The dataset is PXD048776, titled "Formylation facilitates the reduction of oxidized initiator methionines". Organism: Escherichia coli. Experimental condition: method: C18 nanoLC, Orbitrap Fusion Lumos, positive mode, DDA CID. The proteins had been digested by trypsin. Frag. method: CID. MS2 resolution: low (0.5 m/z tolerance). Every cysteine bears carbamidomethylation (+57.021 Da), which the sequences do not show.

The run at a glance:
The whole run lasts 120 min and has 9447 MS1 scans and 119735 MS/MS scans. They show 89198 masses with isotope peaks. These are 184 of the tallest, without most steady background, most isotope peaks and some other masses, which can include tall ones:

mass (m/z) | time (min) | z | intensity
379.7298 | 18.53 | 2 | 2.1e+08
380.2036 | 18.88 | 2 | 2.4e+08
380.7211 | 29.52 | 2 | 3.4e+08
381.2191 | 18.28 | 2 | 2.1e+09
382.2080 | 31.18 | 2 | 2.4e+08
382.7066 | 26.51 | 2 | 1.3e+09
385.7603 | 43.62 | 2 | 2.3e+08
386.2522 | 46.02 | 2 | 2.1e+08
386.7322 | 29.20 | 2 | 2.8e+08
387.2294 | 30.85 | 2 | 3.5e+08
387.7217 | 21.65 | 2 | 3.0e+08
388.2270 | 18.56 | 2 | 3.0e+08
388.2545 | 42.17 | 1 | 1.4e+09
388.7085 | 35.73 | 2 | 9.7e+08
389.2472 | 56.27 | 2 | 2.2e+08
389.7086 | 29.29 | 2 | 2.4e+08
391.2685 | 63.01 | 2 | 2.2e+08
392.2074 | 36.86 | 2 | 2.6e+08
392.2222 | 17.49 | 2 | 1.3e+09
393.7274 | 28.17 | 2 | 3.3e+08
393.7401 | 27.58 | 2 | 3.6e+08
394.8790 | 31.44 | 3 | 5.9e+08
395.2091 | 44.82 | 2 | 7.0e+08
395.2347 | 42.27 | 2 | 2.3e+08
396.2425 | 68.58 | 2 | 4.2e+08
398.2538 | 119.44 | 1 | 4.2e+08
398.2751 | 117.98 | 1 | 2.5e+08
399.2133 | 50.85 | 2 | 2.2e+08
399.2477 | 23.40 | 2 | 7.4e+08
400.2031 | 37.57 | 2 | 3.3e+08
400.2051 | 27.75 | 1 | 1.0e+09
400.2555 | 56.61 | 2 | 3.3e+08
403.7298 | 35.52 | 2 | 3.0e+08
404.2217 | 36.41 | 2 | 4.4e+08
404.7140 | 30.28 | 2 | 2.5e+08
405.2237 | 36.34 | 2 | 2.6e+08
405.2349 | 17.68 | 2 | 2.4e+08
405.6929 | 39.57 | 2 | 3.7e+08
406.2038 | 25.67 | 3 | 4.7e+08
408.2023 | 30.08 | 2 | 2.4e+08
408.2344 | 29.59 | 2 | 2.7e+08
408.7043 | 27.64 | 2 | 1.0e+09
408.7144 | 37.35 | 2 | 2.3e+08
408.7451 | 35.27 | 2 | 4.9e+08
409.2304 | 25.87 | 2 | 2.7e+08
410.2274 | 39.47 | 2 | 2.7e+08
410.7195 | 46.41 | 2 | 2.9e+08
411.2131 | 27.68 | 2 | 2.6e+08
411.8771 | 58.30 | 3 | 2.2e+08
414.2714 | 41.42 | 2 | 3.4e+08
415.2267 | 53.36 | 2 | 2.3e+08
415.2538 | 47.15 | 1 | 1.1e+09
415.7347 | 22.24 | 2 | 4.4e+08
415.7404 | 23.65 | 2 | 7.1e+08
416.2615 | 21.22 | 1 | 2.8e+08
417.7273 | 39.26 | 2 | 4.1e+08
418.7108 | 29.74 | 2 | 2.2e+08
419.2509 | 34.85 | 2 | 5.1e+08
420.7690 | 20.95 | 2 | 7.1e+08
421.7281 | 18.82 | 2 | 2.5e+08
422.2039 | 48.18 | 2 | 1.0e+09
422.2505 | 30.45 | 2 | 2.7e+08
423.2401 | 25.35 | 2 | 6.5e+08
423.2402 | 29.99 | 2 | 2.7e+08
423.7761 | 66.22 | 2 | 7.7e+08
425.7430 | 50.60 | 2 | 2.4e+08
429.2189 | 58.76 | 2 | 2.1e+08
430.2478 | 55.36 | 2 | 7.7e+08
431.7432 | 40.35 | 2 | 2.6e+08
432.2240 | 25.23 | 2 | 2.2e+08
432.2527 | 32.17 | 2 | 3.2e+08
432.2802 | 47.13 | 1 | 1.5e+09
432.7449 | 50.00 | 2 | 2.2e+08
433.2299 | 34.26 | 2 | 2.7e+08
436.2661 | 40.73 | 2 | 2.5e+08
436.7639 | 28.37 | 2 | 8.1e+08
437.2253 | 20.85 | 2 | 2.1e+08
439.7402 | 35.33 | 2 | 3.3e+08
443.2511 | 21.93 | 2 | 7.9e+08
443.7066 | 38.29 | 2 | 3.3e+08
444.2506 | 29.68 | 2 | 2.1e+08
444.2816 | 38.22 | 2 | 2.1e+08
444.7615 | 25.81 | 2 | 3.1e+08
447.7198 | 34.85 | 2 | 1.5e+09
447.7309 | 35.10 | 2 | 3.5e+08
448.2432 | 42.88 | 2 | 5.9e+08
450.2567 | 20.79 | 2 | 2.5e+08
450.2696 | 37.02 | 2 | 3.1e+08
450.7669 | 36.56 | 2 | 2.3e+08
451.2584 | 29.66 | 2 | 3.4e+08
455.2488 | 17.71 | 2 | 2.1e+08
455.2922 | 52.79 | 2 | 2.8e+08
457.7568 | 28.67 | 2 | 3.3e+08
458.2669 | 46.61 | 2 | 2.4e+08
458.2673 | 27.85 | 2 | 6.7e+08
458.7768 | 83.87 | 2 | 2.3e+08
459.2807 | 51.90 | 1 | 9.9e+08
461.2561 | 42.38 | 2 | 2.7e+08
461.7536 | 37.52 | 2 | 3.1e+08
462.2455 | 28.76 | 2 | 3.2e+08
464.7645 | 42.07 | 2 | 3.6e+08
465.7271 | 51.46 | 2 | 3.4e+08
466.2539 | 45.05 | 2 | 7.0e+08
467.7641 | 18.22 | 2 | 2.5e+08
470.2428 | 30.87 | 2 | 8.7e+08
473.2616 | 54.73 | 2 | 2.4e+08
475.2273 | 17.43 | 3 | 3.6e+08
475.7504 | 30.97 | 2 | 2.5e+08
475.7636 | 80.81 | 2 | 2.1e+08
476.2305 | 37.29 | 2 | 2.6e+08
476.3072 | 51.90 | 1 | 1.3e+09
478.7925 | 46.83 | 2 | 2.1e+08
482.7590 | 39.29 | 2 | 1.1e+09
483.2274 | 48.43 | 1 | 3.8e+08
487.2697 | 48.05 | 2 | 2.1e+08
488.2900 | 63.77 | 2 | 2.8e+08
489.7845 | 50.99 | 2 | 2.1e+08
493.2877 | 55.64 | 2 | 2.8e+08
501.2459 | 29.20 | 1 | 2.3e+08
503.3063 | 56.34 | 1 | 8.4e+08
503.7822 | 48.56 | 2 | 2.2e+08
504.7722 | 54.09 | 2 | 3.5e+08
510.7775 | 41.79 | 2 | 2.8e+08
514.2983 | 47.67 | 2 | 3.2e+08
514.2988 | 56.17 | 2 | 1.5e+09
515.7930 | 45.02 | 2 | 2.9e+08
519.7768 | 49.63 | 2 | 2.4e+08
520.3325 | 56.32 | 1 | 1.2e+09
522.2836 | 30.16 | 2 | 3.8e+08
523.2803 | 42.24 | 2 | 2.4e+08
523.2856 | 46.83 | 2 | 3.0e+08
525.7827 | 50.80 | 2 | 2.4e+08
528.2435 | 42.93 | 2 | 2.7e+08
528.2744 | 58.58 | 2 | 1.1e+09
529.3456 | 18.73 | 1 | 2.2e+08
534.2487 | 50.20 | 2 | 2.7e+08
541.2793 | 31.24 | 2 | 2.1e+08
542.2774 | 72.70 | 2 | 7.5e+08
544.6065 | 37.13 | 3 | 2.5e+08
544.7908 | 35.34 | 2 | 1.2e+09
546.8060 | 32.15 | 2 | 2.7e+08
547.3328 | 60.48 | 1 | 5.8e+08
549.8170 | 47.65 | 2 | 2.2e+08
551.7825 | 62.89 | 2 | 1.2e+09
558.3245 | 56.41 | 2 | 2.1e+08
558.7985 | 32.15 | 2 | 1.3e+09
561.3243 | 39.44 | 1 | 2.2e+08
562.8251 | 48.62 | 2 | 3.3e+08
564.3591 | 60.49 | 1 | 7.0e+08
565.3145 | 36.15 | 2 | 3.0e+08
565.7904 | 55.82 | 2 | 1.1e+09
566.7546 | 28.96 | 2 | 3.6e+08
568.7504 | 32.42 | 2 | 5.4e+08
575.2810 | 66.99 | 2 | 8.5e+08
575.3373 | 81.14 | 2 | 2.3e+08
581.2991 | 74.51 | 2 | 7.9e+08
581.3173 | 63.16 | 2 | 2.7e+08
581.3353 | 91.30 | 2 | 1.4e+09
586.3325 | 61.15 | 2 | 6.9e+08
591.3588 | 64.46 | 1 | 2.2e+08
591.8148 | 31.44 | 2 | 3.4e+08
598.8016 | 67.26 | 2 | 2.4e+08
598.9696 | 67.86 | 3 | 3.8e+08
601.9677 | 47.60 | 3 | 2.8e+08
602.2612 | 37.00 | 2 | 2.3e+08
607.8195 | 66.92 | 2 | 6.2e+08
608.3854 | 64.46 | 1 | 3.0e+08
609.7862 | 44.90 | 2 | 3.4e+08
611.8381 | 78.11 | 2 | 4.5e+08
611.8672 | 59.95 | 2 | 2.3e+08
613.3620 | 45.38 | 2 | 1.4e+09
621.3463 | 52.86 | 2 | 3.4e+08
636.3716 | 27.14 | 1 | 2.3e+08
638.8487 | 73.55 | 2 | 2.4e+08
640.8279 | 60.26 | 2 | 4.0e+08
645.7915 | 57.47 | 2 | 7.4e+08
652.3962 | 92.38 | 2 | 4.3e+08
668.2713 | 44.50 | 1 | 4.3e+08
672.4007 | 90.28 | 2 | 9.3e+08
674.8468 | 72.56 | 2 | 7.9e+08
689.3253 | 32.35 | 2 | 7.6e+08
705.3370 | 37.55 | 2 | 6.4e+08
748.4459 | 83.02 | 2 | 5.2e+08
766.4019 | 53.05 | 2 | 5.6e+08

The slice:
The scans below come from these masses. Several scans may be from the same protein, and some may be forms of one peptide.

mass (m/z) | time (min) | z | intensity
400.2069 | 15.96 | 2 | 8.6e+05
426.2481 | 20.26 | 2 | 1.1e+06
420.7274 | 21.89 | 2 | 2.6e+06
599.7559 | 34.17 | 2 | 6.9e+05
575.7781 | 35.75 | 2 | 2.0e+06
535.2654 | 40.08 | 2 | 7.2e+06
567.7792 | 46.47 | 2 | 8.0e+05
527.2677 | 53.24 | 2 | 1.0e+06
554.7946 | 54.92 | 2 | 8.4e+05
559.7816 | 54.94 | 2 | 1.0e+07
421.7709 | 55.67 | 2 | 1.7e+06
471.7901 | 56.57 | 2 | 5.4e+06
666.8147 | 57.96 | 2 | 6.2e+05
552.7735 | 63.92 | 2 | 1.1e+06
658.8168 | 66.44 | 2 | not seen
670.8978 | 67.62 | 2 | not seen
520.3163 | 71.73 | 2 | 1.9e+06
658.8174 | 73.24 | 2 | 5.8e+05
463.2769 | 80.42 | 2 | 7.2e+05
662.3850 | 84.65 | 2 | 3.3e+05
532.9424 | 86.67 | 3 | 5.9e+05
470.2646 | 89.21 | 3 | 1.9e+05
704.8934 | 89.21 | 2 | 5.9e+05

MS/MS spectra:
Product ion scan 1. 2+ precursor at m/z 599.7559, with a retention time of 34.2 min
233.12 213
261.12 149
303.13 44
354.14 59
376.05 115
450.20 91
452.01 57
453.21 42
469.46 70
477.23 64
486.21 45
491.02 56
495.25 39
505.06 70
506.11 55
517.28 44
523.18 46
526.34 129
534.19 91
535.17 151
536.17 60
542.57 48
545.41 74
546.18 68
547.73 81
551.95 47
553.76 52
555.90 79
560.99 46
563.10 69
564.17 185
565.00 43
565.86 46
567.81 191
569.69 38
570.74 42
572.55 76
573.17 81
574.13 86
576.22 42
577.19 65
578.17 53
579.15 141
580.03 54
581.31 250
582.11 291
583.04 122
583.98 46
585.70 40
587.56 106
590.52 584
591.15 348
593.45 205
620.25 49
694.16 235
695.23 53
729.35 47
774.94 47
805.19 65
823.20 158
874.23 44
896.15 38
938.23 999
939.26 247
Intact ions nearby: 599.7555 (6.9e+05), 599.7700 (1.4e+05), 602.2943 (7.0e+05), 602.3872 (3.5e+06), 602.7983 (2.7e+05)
What each peak is:
- y2, 303.13
- y3, 450.20
- y4, 579.15
- y5, 694.16
- y6, 823.20
- y7, 938.23
- y8^2, 526.34
- b2, 261.12
- b3, 376.05
- b4, 505.06
- b5, 620.25
- b7, 896.15
- y6-18, 805.19
- a2, 233.12
- parent-18^2, 590.52
- y4 iso1, 580.03
- y5 iso1, 695.23
- y7 iso1, 939.26
Ranked matches:
- FLDEDEM[Oxidation]QR 0.99

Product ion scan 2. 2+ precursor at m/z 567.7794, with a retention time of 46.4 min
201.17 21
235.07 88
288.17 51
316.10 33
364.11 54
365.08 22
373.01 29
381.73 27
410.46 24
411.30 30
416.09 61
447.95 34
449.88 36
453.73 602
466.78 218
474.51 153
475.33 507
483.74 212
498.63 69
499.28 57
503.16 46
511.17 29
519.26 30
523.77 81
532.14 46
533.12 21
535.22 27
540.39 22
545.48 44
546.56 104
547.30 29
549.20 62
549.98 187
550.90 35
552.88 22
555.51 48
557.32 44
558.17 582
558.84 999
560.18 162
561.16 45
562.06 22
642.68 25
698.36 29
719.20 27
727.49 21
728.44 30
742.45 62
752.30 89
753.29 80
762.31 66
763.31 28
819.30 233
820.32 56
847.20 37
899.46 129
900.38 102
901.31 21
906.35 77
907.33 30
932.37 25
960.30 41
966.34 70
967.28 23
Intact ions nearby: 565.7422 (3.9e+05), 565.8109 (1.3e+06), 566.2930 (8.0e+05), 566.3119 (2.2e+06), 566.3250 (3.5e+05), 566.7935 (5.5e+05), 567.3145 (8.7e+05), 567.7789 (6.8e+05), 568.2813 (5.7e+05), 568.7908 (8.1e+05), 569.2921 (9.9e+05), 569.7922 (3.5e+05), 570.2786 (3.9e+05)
What each peak is:
- y3, 416.09
- y4, 503.16
- y5, 560.18
- y6, 762.31
- y7, 819.30
- y8^2, 466.78
- b3, 316.10
- b4, 373.01
- b7, 719.20
- b8, 847.20
- b9, 960.30
- parent-18^2, 558.84
- y5 iso1, 561.16
- y6 iso1, 763.31
- y7 iso1, 820.32
Ranked matches:
- SDIGW[Oxidation]GSQIR 0.90

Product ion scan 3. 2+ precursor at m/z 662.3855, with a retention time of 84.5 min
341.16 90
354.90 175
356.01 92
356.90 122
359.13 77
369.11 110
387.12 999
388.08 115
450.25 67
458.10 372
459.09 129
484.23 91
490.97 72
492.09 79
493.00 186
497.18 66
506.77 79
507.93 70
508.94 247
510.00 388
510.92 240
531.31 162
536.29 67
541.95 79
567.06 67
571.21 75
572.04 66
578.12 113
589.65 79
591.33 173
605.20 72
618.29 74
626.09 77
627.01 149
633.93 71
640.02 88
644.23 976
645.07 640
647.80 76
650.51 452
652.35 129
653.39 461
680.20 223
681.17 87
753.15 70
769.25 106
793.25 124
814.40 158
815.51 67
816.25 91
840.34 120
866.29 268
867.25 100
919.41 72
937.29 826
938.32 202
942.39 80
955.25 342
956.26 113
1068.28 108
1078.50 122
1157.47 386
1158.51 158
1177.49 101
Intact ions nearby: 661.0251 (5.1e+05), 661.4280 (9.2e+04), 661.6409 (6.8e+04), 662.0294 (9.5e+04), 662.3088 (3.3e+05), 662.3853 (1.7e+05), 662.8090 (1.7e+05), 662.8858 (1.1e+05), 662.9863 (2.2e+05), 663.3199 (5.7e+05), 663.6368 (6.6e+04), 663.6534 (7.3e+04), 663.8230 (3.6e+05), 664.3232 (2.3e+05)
What each peak is:
- y3, 359.13
- y5, 531.31
- y6, 644.23
- y8, 814.40
- y9, 942.39
- y11^2, 571.21
- b5, 510.00
- b6, 567.06
- b7, 680.20
- b8, 793.25
- b11, 1078.50
- b12, 1177.49
- y3-18, 341.16
- b5-18, 492.09
- b5-17, 493.00
- parent-18^2, 653.39
- b7 iso1, 681.17
- y8 iso1, 815.51
Ranked matches:
- [Gln->pyro-Glu]-QAAQQGIITAIVK 0.99

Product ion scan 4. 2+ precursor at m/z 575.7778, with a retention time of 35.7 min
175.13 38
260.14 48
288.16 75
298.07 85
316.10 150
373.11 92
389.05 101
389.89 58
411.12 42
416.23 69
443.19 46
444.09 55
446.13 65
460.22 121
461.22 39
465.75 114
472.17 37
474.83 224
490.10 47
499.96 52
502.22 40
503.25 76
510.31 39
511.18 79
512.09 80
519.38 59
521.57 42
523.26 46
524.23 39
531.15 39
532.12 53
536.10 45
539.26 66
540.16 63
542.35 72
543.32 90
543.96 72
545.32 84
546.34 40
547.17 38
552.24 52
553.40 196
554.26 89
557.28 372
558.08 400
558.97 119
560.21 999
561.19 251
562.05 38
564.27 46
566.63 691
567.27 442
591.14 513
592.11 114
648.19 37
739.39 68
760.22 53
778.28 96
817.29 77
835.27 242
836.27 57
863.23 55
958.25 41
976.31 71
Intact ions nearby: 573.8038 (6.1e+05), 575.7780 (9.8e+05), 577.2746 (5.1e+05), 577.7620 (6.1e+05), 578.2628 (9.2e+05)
Relative to scan 2, the neutral mass is about 16.00 Da heavier. Shared peaks include that scan's b3, b4, y3, y4 and y5. Shifted by that mass, divided by the ion's charge: that scan's b8 to 863.23, b9 to 976.31, y6 to 778.28, y7 to 835.27, y8^2 to 474.83.
What each peak is:
- y3, 416.23
- y4, 503.25
- y5, 560.21
- y6, 778.28
- y7, 835.27
- y8^2, 474.83
- b3, 316.10
- b4, 373.11
- b5, 591.14
- b6, 648.19
- b8, 863.23
- b9, 976.31
- y6-18, 760.22
- y7-18, 817.29
- y8-18^2, 465.75
- b3-18, 298.07
- b9-18, 958.25
- parent-18^2, 566.63
- y5 iso1, 561.19
- b5 iso1, 592.11
- y7 iso1, 836.27
Ranked matches:
- SDIGW[Dioxidation]GSQIR 0.90

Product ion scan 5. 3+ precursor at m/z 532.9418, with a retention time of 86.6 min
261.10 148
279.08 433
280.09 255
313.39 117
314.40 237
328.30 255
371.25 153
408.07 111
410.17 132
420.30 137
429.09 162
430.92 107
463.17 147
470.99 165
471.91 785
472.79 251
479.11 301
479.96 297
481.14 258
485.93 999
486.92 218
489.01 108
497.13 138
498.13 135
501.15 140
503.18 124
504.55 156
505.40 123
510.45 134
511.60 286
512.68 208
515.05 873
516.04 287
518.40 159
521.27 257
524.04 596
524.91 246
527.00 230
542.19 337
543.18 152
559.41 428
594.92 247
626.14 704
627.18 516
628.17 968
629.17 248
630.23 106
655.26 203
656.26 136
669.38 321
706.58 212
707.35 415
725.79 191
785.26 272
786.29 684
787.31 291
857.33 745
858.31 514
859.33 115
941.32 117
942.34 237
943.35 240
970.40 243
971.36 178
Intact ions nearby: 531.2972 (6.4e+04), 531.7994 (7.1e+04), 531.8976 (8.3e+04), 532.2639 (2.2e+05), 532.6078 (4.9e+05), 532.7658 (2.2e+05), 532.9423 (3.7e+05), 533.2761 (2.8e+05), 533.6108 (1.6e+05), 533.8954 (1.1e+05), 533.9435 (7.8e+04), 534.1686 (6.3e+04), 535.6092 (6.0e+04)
What each peak is:
- y3, 261.10
- y4, 408.07
- y5, 479.11
- y6, 626.14
- y9, 941.32
- y14^2, 706.58
- b6, 542.19
- b7, 655.26
- b9, 857.33
- b9^2, 429.09
- b10, 970.40
- b10^2, 485.93
- b11^2, 559.41
- b12^2, 594.92
- b5 or y9^2, 470.99
- b6 iso1, 543.18
- b9 iso1, 858.31
- b10 iso1, 971.36
Ranked matches:
- IAATNAISDIFAM[Oxidation]GGK selected as M+1 0.90

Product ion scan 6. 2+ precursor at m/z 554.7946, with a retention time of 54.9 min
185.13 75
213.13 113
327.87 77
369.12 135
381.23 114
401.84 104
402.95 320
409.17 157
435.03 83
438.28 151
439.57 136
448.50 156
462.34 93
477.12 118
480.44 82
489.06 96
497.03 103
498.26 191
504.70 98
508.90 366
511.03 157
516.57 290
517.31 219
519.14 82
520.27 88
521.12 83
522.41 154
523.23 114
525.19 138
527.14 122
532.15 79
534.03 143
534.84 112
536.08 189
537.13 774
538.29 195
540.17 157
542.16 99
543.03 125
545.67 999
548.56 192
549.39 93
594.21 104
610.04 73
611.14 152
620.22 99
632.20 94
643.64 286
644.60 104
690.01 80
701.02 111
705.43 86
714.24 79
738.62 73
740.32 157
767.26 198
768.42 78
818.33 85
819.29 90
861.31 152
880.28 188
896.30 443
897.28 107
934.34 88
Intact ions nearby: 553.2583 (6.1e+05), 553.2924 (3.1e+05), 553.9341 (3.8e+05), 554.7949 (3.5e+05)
What each peak is:
- y5, 620.22
- y6, 767.26
- y7, 896.30
- y8^2, 498.26
- b2, 213.13
- b8, 934.34
- a2, 185.13
- parent-18^2, 545.67
- y6 iso1, 768.42
- y7 iso1, 897.28
Ranked matches:
- IVEFANM[Oxidation]IR 0.99

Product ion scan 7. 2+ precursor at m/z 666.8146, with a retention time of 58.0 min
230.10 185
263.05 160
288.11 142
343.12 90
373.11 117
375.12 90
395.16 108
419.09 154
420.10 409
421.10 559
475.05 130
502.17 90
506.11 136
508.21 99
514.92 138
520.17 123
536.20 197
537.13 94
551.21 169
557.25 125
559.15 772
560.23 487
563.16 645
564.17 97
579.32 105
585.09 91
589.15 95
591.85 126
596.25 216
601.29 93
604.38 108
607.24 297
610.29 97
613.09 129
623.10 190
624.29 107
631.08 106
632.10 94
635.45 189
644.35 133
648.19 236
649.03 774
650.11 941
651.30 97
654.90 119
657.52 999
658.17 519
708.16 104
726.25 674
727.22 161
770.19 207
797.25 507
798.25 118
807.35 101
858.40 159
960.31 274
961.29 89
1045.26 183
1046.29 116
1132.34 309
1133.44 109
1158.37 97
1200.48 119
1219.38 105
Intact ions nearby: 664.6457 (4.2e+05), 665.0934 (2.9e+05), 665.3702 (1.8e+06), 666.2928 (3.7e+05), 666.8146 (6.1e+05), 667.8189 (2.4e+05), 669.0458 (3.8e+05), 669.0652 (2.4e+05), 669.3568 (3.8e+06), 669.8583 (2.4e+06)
What each peak is:
- y2, 288.11
- y3, 506.11
- y4, 563.16
- y5, 726.25
- y6, 797.25
- y7, 960.31
- y9, 1132.34
- y10, 1219.38
- y10^2, 610.29
- b4, 373.11
- b5, 536.20
- b6, 607.24
- b7, 770.19
- b9, 1045.26
- b10, 1158.37
- b6-18, 589.15
- a3, 230.10
- parent-18^2, 657.52
- b5 iso1, 537.13
- y4 iso1, 564.17
- y5 iso1, 727.22
- y6 iso1, 798.25
- y7 iso1, 961.29
- b9 iso1, 1046.29
- y9 iso1, 1133.44
Ranked matches:
- ISGDYAYGW[Dioxidation]LR 0.90

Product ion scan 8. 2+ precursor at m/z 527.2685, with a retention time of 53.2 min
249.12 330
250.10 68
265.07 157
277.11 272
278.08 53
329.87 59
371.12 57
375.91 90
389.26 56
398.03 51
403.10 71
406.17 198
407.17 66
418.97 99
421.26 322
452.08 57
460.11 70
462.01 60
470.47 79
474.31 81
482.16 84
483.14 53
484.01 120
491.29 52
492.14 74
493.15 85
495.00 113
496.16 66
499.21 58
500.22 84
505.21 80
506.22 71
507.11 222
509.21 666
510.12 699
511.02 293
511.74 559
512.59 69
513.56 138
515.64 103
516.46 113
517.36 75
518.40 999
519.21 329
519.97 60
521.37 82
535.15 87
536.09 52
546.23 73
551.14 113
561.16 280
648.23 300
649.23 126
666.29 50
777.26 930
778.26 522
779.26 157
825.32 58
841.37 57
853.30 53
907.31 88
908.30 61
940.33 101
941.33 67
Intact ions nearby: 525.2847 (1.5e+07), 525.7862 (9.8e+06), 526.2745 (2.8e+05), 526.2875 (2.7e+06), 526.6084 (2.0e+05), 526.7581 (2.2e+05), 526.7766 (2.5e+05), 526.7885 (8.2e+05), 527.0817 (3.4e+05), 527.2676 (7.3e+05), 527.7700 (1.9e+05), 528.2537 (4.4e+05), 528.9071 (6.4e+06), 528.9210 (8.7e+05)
What each peak is:
- y4, 535.15
- y5, 648.23
- y6, 777.26
- y7, 940.33
- b2, 277.11
- b7, 907.31
- a2, 249.12
- y3 or b3, 406.17
- parent-18^2, 518.40
- y5 iso1, 649.23
- y6 iso1, 778.26
- b7 iso1, 908.30
- y7 iso1, 941.33
Ranked matches:
- LYELEMQK 0.99

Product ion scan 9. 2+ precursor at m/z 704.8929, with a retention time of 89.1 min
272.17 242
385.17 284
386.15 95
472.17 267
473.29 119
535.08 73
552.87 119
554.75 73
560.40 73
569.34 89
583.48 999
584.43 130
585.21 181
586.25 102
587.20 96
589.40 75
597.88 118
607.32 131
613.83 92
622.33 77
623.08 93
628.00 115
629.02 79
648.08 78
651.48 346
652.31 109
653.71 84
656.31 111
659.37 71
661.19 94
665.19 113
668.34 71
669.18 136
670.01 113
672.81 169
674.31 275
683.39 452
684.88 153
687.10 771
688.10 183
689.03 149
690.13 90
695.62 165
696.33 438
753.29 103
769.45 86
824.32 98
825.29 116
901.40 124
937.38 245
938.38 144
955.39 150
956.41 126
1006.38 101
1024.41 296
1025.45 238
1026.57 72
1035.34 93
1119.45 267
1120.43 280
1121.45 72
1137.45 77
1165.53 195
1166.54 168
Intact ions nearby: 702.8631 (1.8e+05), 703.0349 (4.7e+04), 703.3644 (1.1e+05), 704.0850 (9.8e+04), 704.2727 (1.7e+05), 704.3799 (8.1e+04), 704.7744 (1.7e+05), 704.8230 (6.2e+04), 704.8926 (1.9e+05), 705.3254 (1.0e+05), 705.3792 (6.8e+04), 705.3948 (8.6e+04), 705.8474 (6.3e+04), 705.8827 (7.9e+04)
What each peak is:
- y2, 272.17
- y3, 385.17
- y4, 472.17
- y5, 585.21
- y6, 656.31
- y7, 769.45
- y9, 955.39
- y11, 1165.53
- y11^2, 583.48
- b7, 753.29
- b8, 824.32
- b9, 937.38
- b10, 1024.41
- b11, 1137.45
- b6-18, 622.33
- b6-17, 623.08
- b10-18, 1006.38
- b11-18, 1119.45
- b11-17, 1120.43
- y3 iso1, 386.15
- b10 iso1, 1025.45
- b11-17 iso1, 1121.45
- y11 iso1, 1166.54
Ranked matches:
- DQPLGELALSIPR 0.99

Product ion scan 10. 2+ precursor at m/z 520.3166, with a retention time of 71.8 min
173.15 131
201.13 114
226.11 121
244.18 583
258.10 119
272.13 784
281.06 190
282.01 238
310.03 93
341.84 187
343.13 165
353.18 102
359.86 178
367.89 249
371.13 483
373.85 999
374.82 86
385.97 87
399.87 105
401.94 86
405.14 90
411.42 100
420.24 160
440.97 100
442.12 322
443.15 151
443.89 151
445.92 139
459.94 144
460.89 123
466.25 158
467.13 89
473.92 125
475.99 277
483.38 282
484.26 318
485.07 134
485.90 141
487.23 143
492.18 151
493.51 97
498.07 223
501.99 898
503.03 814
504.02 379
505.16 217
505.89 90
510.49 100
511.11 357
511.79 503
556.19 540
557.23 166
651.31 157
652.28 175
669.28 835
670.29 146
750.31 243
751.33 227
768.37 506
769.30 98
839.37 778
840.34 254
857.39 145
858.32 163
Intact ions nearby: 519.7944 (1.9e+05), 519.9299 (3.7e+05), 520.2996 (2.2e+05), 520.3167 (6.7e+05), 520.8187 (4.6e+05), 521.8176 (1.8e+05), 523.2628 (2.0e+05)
What each peak is:
- y2, 272.13
- y4, 442.12
- y5, 556.19
- y6, 669.28
- y8, 839.37
- y8^2, 420.24
- b2, 201.13
- b3, 258.10
- b5, 484.26
- b8, 768.37
- b5-18, 466.25
- b7-18, 651.31
- b8-18, 750.31
- a4, 343.13
- b4-18 or y3-18, 353.18
- y3 or b4, 371.13
- b7-17 or y6-17, 652.28
- parent-18^2, 511.11
- b5 iso1, 485.07
- y5 iso1, 557.23
- y6 iso1, 670.29
- b8 iso1, 769.30
- y8 iso1, 840.34
Ranked matches:
- SIGLLNAVPR 0.99

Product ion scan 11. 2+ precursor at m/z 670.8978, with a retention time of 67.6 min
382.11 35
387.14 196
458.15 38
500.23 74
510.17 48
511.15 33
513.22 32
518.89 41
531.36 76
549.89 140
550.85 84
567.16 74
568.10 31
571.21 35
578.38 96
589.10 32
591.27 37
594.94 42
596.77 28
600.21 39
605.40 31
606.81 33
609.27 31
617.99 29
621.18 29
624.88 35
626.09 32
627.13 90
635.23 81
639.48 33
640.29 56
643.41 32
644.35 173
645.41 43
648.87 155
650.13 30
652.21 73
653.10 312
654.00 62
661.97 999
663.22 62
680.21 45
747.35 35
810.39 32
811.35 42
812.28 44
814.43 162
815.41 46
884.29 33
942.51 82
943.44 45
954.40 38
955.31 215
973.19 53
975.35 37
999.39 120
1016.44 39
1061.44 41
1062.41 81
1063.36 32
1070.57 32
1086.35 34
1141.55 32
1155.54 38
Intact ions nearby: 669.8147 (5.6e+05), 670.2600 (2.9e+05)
Compared with scan 3, this peptide measures about 17.02 Da heavier. Recurring here: scan 3's y5, y6, y8 and y9. Moved by the same mass: that scan's b8 to 810.39.
What each peak is:
- y5, 531.36
- y6, 644.35
- y8, 814.43
- y9, 942.51
- y10, 1070.57
- y11, 1141.55
- b8, 810.39
- b4-17, 382.11
- b5-17, 510.17
- b6-17, 567.16
- b7-17, 680.21
- parent-18^2, 661.97
- b6-17 iso1, 568.10
- y6 iso1, 645.41
- y8 iso1, 815.41
- y9 iso1, 943.44
Ranked matches:
- QAAQQGIITAIVK 0.99

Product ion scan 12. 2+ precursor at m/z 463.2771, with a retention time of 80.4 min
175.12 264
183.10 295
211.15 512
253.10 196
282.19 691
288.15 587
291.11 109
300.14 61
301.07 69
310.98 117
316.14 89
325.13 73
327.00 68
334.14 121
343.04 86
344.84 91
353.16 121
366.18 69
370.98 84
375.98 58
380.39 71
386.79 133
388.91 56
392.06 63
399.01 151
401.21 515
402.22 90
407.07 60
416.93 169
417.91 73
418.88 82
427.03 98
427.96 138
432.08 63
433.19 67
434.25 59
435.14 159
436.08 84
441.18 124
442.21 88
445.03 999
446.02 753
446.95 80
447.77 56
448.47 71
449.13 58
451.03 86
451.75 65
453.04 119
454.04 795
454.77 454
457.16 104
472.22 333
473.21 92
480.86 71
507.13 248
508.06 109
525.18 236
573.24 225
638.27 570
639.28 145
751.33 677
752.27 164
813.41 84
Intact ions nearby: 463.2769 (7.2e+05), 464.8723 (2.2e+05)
What each peak is:
- y1, 175.12
- y2, 288.15
- y3, 401.21
- y4, 472.22
- y5, 573.24
- b3, 353.16
- b5, 525.18
- b6, 638.27
- b7, 751.33
- b5-18, 507.13
- a3, 325.13
- y3 iso1, 402.22
- y4 iso1, 473.21
- b5-18 iso1, 508.06
- b6 iso1, 639.28
- b7 iso1, 752.27
Ranked matches:
- [Gln->pyro-Glu]-QQLTALIR 0.99

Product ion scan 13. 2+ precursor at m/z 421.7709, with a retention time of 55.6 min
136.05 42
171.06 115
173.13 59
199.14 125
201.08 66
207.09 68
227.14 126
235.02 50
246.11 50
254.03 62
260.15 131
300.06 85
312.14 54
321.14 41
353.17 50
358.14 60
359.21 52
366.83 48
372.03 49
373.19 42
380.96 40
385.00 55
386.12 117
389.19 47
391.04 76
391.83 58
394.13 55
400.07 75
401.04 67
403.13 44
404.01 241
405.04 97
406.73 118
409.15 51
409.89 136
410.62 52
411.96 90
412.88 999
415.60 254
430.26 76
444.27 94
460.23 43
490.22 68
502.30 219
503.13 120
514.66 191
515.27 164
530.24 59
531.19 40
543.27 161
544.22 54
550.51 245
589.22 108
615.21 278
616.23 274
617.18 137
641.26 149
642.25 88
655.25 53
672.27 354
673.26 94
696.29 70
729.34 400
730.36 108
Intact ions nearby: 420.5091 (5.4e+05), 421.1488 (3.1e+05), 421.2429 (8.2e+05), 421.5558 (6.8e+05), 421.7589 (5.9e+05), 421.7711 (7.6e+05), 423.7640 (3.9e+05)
What each peak is:
- y2, 246.11
- y3, 359.21
- y4, 430.26
- y5, 543.27
- y6, 672.27
- y7, 729.34
- b2, 171.06
- b3, 300.06
- b7, 696.29
- parent-18^2, 412.88
- y5 iso1, 544.22
- y6 iso1, 673.26
- y7 iso1, 730.36
Ranked matches:
- LGELAIVK 0.99

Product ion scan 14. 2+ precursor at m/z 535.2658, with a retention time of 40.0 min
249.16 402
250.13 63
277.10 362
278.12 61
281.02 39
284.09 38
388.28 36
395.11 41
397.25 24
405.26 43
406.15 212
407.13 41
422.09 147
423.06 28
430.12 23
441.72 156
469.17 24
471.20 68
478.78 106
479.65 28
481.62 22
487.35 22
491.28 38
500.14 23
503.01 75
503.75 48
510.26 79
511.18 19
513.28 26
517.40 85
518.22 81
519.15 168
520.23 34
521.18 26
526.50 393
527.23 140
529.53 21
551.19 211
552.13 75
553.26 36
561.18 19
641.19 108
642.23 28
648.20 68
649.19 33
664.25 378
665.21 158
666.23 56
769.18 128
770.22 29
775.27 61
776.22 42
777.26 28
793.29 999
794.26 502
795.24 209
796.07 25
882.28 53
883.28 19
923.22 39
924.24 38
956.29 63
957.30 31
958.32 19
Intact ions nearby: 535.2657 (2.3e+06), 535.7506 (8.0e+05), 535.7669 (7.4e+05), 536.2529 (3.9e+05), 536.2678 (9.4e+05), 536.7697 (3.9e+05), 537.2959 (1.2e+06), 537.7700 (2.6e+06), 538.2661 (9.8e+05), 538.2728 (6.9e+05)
Against scan 8, the neutral mass is about 15.99 Da heavier. The peaks in common include that scan's b2. Moved by the same mass: scan 8's y4 to 551.19, y5 to 664.25, y6 to 793.29, y7 to 956.29.
What each peak is:
- y3, 422.09
- y4, 551.19
- y5, 664.25
- y6, 793.29
- y7, 956.29
- y7^2, 478.78
- b2, 277.10
- b3, 406.15
- b4, 519.15
- b5, 648.20
- y6-18, 775.27
- a2, 249.16
- parent-18^2, 526.50
- parent-17^2, 527.23
- b3 iso1, 407.13
- y3 iso1, 423.06
- b4 iso1, 520.23
- y4 iso1, 552.13
- b5 iso1, 649.19
- y5 iso1, 665.21
- y6 iso1, 794.26
- y7 iso1, 957.30
Ranked matches:
- LYELEM[Oxidation]QK 0.99

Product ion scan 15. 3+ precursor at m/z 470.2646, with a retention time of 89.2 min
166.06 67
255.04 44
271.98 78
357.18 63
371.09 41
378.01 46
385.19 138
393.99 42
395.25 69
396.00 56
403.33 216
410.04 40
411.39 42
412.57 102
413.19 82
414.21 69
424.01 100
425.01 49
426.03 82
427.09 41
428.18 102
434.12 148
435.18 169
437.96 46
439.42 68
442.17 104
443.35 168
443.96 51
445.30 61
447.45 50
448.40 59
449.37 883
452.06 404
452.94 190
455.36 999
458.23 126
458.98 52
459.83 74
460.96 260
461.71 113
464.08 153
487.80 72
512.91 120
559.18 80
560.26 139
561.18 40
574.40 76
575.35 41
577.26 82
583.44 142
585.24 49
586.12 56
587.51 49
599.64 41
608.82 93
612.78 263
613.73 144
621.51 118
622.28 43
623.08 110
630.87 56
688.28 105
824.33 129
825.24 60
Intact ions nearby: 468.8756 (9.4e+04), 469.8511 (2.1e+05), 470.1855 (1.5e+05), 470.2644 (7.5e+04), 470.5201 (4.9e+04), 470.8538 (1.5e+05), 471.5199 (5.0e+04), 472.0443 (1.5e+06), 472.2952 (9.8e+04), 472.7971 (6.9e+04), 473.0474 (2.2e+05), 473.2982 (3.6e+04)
The same neutral mass as scan 9, in a different charge state and at about the same time. Recurring here: that scan's b8, y3, y5 and y11^2.
What each peak is:
- y3, 385.19
- y5, 585.24
- y8^2, 449.37
- y11^2, 583.44
- b8, 824.33
- b8^2, 412.57
- b10^2, 512.91
- y4-17, 455.36
- b11-18^2, 560.26
- b12-18^2, 608.82
- b8 iso1, 825.24
Ranked matches:
- DQPLGELALSIPR 0.90

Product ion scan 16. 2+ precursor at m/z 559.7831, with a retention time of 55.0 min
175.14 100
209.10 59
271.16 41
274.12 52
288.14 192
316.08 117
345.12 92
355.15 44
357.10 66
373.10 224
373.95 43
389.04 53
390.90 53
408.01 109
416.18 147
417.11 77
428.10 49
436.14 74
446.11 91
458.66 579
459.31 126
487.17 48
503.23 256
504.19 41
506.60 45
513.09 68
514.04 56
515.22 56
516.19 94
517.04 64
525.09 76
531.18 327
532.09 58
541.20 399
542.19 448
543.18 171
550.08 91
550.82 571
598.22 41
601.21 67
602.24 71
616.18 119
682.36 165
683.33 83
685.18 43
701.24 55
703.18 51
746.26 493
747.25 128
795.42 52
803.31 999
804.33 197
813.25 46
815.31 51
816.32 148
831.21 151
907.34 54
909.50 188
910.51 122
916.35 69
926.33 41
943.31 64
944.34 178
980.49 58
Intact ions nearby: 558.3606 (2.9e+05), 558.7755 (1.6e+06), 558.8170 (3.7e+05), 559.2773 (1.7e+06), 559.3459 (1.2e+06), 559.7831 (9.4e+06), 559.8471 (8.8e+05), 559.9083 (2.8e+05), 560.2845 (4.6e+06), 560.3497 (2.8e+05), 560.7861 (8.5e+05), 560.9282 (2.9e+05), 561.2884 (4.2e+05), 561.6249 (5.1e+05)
Compared with scan 2, this peptide measures about 15.99 Da lighter. Recurring here: scan 2's b3, b4, y3 and y4. Shifted by that mass: that scan's b7 to 703.18, b8 to 831.21, b9 to 944.34, y6 to 746.26, y7 to 803.31.
What each peak is:
- y1, 175.14
- y2, 288.14
- y3, 416.18
- y4, 503.23
- y6, 746.26
- y7, 803.31
- y8^2, 458.66
- y9^2, 516.19
- b3, 316.08
- b4, 373.10
- b6, 616.18
- b7, 703.18
- b8, 831.21
- b9, 944.34
- y2-17, 271.16
- b4-18, 355.15
- b5-18, 541.20
- b6-18, 598.22
- b7-18, 685.18
- b8-18, 813.25
- b9-18, 926.33
- a4, 345.12
- a5, 531.18
- parent-18^2, 550.82
- b4 iso1, 373.95
- y4 iso1, 504.19
- y6 iso1, 747.25
- y7 iso1, 804.33
Ranked matches:
- SDIGWGSQIR 0.99

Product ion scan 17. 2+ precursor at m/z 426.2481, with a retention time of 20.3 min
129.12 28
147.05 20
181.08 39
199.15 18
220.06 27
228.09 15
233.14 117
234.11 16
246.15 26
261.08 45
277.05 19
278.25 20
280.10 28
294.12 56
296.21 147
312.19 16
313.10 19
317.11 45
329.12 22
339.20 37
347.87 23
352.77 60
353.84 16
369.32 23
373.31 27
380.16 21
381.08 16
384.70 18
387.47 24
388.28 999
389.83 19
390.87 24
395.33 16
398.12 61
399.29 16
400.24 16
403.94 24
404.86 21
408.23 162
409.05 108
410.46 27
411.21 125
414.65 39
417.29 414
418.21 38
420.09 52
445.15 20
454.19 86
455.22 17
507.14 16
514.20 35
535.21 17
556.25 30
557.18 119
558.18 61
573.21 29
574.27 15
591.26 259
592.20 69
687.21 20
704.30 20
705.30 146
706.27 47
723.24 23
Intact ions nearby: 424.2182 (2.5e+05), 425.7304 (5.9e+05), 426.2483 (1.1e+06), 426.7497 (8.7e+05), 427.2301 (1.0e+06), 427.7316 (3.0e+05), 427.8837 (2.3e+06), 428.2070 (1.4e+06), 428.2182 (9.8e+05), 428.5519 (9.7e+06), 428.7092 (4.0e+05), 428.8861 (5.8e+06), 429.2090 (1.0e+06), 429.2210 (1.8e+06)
What each peak is:
- y1, 147.05
- y3, 317.11
- y4, 454.19
- y5, 591.26
- y5^2, 296.21
- b2, 261.08
- b3, 398.12
- b4, 535.21
- b6, 705.30
- y1-18, 129.12
- y5-18, 573.21
- b3-18, 380.16
- a2, 233.14
- parent-18^2, 417.29
- b3 iso1, 399.29
- y4 iso1, 455.22
- b6 iso1, 706.27
Ranked matches:
- FLHHGIK 0.99

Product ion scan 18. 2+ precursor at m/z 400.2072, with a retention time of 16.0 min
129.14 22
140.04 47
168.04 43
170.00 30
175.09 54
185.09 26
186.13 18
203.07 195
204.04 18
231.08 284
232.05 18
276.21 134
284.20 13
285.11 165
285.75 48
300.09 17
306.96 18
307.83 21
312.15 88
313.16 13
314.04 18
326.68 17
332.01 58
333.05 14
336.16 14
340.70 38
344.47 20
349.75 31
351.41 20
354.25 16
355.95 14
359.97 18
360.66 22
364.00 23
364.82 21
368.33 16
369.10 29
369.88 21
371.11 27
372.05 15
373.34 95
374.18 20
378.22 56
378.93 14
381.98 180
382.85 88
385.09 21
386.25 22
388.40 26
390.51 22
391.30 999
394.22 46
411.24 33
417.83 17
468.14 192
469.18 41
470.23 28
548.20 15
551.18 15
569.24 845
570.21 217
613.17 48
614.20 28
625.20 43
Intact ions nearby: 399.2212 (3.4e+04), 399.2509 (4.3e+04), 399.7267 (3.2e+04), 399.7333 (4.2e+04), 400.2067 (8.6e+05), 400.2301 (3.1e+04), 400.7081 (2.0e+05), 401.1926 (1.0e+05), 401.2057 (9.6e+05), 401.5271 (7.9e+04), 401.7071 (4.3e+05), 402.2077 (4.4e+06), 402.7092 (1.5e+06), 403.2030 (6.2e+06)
What each peak is:
- y1, 175.09
- y2, 312.15
- y3, 411.24
- y4, 468.14
- y5, 569.24
- y5^2, 285.11
- b2, 231.08
- b3, 332.01
- b6, 625.20
- y3-17, 394.22
- y5-18^2, 276.21
- b4-18, 371.11
- a2, 203.07
- parent-18^2, 391.30
- y4 iso1, 469.18
- y5 iso1, 570.21
Ranked matches:
- TETGVHR 0.99

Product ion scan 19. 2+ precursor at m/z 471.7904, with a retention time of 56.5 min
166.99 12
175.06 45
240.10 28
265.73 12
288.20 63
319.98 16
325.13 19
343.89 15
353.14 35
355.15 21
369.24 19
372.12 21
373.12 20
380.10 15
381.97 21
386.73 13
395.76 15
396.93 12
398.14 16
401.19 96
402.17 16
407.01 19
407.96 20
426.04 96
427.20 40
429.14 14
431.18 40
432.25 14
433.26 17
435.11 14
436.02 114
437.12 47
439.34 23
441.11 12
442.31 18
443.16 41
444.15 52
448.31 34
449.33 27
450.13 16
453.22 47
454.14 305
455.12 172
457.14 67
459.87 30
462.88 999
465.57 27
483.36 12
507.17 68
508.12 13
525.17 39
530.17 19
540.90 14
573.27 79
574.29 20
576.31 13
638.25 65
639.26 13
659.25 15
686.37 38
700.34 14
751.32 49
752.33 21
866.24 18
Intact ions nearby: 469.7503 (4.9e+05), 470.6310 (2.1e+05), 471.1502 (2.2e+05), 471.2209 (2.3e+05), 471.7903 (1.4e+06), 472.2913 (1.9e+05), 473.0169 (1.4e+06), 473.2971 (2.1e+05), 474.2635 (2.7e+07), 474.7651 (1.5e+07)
Relative to scan 12, the neutral mass is about 17.03 Da heavier. The peaks in common include scan 12's y1, y2, y3 and y5.
What each peak is:
- y1, 175.06
- y2, 288.20
- y3, 401.19
- y5, 573.27
- y6, 686.37
- b2-17, 240.10
- b3-17, 353.14
- b4-18, 453.22
- b4-17, 454.14
- b5-17, 525.17
- b6-17, 638.25
- b7-17, 751.32
- a4, 443.16
- parent-18^2, 462.88
- y3 iso1, 402.17
- y5 iso1, 574.29
- b6-17 iso1, 639.26
- b7-17 iso1, 752.33
Ranked matches:
- QQLTALIR 0.98

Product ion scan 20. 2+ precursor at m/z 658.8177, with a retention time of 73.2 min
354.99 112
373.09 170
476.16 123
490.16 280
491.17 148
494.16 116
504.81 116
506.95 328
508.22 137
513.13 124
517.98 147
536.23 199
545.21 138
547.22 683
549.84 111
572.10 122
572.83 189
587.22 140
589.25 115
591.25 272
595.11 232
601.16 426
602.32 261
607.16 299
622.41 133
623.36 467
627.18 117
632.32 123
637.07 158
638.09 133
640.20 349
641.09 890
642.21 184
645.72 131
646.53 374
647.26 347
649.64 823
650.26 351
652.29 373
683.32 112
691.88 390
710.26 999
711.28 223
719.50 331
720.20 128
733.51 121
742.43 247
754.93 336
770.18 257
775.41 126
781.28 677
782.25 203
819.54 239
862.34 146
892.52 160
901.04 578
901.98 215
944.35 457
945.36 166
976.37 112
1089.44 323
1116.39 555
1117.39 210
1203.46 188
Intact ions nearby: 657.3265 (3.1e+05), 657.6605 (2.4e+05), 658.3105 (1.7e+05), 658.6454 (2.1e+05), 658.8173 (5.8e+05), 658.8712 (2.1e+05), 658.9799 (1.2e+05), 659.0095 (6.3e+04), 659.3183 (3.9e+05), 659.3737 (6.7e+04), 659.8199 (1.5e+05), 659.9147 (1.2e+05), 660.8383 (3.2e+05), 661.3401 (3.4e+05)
Against scan 7, the neutral mass is about 15.99 Da lighter. Recurring here: scan 7's b4, b5, b6 and b7. Shifted by that mass: scan 7's y3 to 490.16, y4 to 547.22, y5 to 710.26, y6 to 781.28, y7 to 944.35.
What each peak is:
- y3, 490.16
- y4, 547.22
- y5, 710.26
- y6, 781.28
- y7, 944.35
- y9, 1116.39
- y10, 1203.46
- b4, 373.09
- b5, 536.23
- b6, 607.16
- b7, 770.18
- b4-18, 354.99
- b6-18, 589.25
- parent-18^2, 649.64
- y5 iso1, 711.28
- y6 iso1, 782.25
- y7 iso1, 945.36
- y9 iso1, 1117.39
Ranked matches:
- ISGDYAYGW[Oxidation]LR 0.70
- anything else 0.30

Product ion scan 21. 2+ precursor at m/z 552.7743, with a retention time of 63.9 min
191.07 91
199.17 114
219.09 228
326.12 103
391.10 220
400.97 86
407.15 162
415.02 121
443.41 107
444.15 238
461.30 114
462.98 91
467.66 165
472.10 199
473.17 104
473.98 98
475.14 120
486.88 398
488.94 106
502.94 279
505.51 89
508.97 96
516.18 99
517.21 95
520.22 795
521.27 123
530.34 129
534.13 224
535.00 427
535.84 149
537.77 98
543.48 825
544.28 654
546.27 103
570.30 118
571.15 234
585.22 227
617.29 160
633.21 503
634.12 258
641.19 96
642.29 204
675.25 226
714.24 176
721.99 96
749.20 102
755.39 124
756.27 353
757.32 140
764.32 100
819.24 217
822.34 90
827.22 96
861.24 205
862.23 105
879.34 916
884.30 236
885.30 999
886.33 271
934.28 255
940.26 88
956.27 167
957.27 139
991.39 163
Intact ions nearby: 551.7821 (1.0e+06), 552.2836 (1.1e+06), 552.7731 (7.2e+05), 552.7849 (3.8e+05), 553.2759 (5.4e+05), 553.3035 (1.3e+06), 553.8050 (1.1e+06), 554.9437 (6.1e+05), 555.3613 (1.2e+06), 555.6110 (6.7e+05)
What each peak is:
- y3, 391.10
- y4, 520.22
- y5, 633.21
- y6, 819.24
- y7, 934.28
- y7^2, 467.66
- y8, 991.39
- b4, 472.10
- b5, 585.22
- b6, 714.24
- b7, 861.24
- b8-18, 940.26
- parent-18^2, 543.48
- y4 iso1, 521.27
- y5 iso1, 634.12
- b7 iso1, 862.23
Ranked matches:
- LGDWLEM[Oxidation]PK 0.99

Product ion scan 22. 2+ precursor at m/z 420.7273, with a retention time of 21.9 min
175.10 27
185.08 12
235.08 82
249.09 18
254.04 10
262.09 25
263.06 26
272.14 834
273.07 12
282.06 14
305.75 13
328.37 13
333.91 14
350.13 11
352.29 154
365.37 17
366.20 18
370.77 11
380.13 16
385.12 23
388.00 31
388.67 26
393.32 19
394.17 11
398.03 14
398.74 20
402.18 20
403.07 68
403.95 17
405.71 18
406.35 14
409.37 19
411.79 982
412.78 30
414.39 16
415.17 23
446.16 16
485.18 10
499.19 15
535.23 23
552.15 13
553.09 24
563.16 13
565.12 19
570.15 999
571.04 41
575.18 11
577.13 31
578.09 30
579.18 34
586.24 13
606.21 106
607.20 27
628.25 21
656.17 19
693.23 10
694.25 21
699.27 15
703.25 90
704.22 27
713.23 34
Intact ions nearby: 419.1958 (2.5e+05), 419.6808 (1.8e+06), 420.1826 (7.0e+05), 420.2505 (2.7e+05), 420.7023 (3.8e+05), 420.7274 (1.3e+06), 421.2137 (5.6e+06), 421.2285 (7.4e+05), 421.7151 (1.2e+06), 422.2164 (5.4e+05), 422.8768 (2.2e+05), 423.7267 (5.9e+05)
What each peak is:
- y1, 175.10
- y3, 388.00
- y4, 535.23
- y5, 606.21
- y6, 703.25
- y6^2, 352.29
- b2, 235.08
- y2-17, 272.14
- parent-18^2, 411.79
- y5 iso1, 607.20
- y6 iso1, 704.22
Ranked matches:
- HPAFVNR 0.95

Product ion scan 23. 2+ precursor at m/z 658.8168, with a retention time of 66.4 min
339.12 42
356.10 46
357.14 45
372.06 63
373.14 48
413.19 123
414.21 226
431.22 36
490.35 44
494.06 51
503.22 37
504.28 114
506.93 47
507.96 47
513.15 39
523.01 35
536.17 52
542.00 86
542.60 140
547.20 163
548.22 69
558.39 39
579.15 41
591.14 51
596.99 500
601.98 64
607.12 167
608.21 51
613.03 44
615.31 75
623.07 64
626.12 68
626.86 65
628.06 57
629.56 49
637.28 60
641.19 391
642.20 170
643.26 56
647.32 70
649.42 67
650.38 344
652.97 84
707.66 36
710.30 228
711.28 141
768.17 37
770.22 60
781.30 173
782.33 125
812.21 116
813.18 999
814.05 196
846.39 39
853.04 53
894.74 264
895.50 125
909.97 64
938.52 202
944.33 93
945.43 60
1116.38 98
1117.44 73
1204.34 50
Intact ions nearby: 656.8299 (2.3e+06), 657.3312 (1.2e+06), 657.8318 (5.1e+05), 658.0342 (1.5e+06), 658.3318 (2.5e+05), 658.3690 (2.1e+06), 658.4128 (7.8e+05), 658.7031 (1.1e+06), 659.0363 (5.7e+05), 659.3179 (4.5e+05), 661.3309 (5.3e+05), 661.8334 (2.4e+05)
Relative to scan 7, the neutral mass is about 16.00 Da lighter. Recurring here: scan 7's b5, b6 and b7. Moved by the same mass: that scan's y4 to 547.20, y5 to 710.30, y6 to 781.30, y7 to 944.33, y9 to 1116.38.
What each peak is:
- y4, 547.20
- y5, 710.30
- y6, 781.30
- y7, 944.33
- y9, 1116.38
- b5, 536.17
- b6, 607.12
- b7, 770.22
- a6, 579.15
- y4 iso1, 548.22
- b6 iso1, 608.21
- y7 iso1, 945.43
- y9 iso1, 1117.44
Ranked matches:
- ISGDYAYGW[Oxidation]LR 0.70
- anything else 0.30

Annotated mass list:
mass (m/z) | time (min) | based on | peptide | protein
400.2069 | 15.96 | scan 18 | TETGVHR | prfB
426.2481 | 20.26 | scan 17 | FLHHGIK | ubiJ
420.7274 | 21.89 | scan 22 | HPAFVNR | purK
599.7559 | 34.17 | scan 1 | FLDEDEM[Oxidation]QR | ybdG
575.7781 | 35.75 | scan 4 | SDIGW[Dioxidation]GSQIR | prfB
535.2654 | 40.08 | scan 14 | LYELEM[Oxidation]QK | prfB
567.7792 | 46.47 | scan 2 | SDIGW[Oxidation]GSQIR | prfB
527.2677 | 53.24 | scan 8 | LYELEMQK | prfB
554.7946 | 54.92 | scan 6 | IVEFANM[Oxidation]IR | selB
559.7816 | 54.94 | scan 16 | SDIGWGSQIR | prfB
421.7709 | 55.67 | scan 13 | LGELAIVK | purK
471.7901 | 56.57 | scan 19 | QQLTALIR | ubiJ
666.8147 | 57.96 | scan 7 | ISGDYAYGW[Dioxidation]LR | prfB
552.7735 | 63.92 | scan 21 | LGDWLEM[Oxidation]PK | ybdG
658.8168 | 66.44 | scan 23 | ISGDYAYGW[Oxidation]LR (uncertain) | prfB, if the peptide is right
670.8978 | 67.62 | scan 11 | QAAQQGIITAIVK | selB
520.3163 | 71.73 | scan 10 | SIGLLNAVPR | oppD
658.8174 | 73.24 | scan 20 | ISGDYAYGW[Oxidation]LR (uncertain) | prfB, if the peptide is right
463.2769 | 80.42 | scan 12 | [Gln->pyro-Glu]-QQLTALIR | ubiJ
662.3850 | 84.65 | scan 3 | [Gln->pyro-Glu]-QAAQQGIITAIVK | selB
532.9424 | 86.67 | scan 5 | IAATNAISDIFAM[Oxidation]GGK selected as M+1 | selD
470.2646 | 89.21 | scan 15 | DQPLGELALSIPR | ytfE
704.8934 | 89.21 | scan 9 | DQPLGELALSIPR | ytfE

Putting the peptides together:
- Scans 1 and 21: 2 peptides of Mechanosensing system component YbdG (ybdG, P0AAT4). These scans cover residues 204-212 and 276-284 of its 415 residues.
- Scans 2, 4, 7, 8, 14, 16 and 18: 4 peptides of Peptide chain release factor 2 (prfB, P66024). These scans cover residues 183-200, 295-302 and 315-324 of its 365 residues. Scans 20 and 23 may belong here too.
- Scans 3, 6 and 11: 2 peptides of Selenocysteine-specific elongation factor (selB, P14081). These scans cover residues 529-541 and 550-558 of its 614 residues.
- Scans 12, 17 and 19: 2 peptides of Ubiquinone biosynthesis accessory factor UbiJ (ubiJ, P0ADP7). These scans cover residues 85-92 and 145-151 of its 201 residues.
- Scans 13 and 22: 2 peptides of N5-carboxyaminoimidazole ribonucleotide synthase (purK, P09029). These scans cover residues 65-71 and 113-120 of its 355 residues.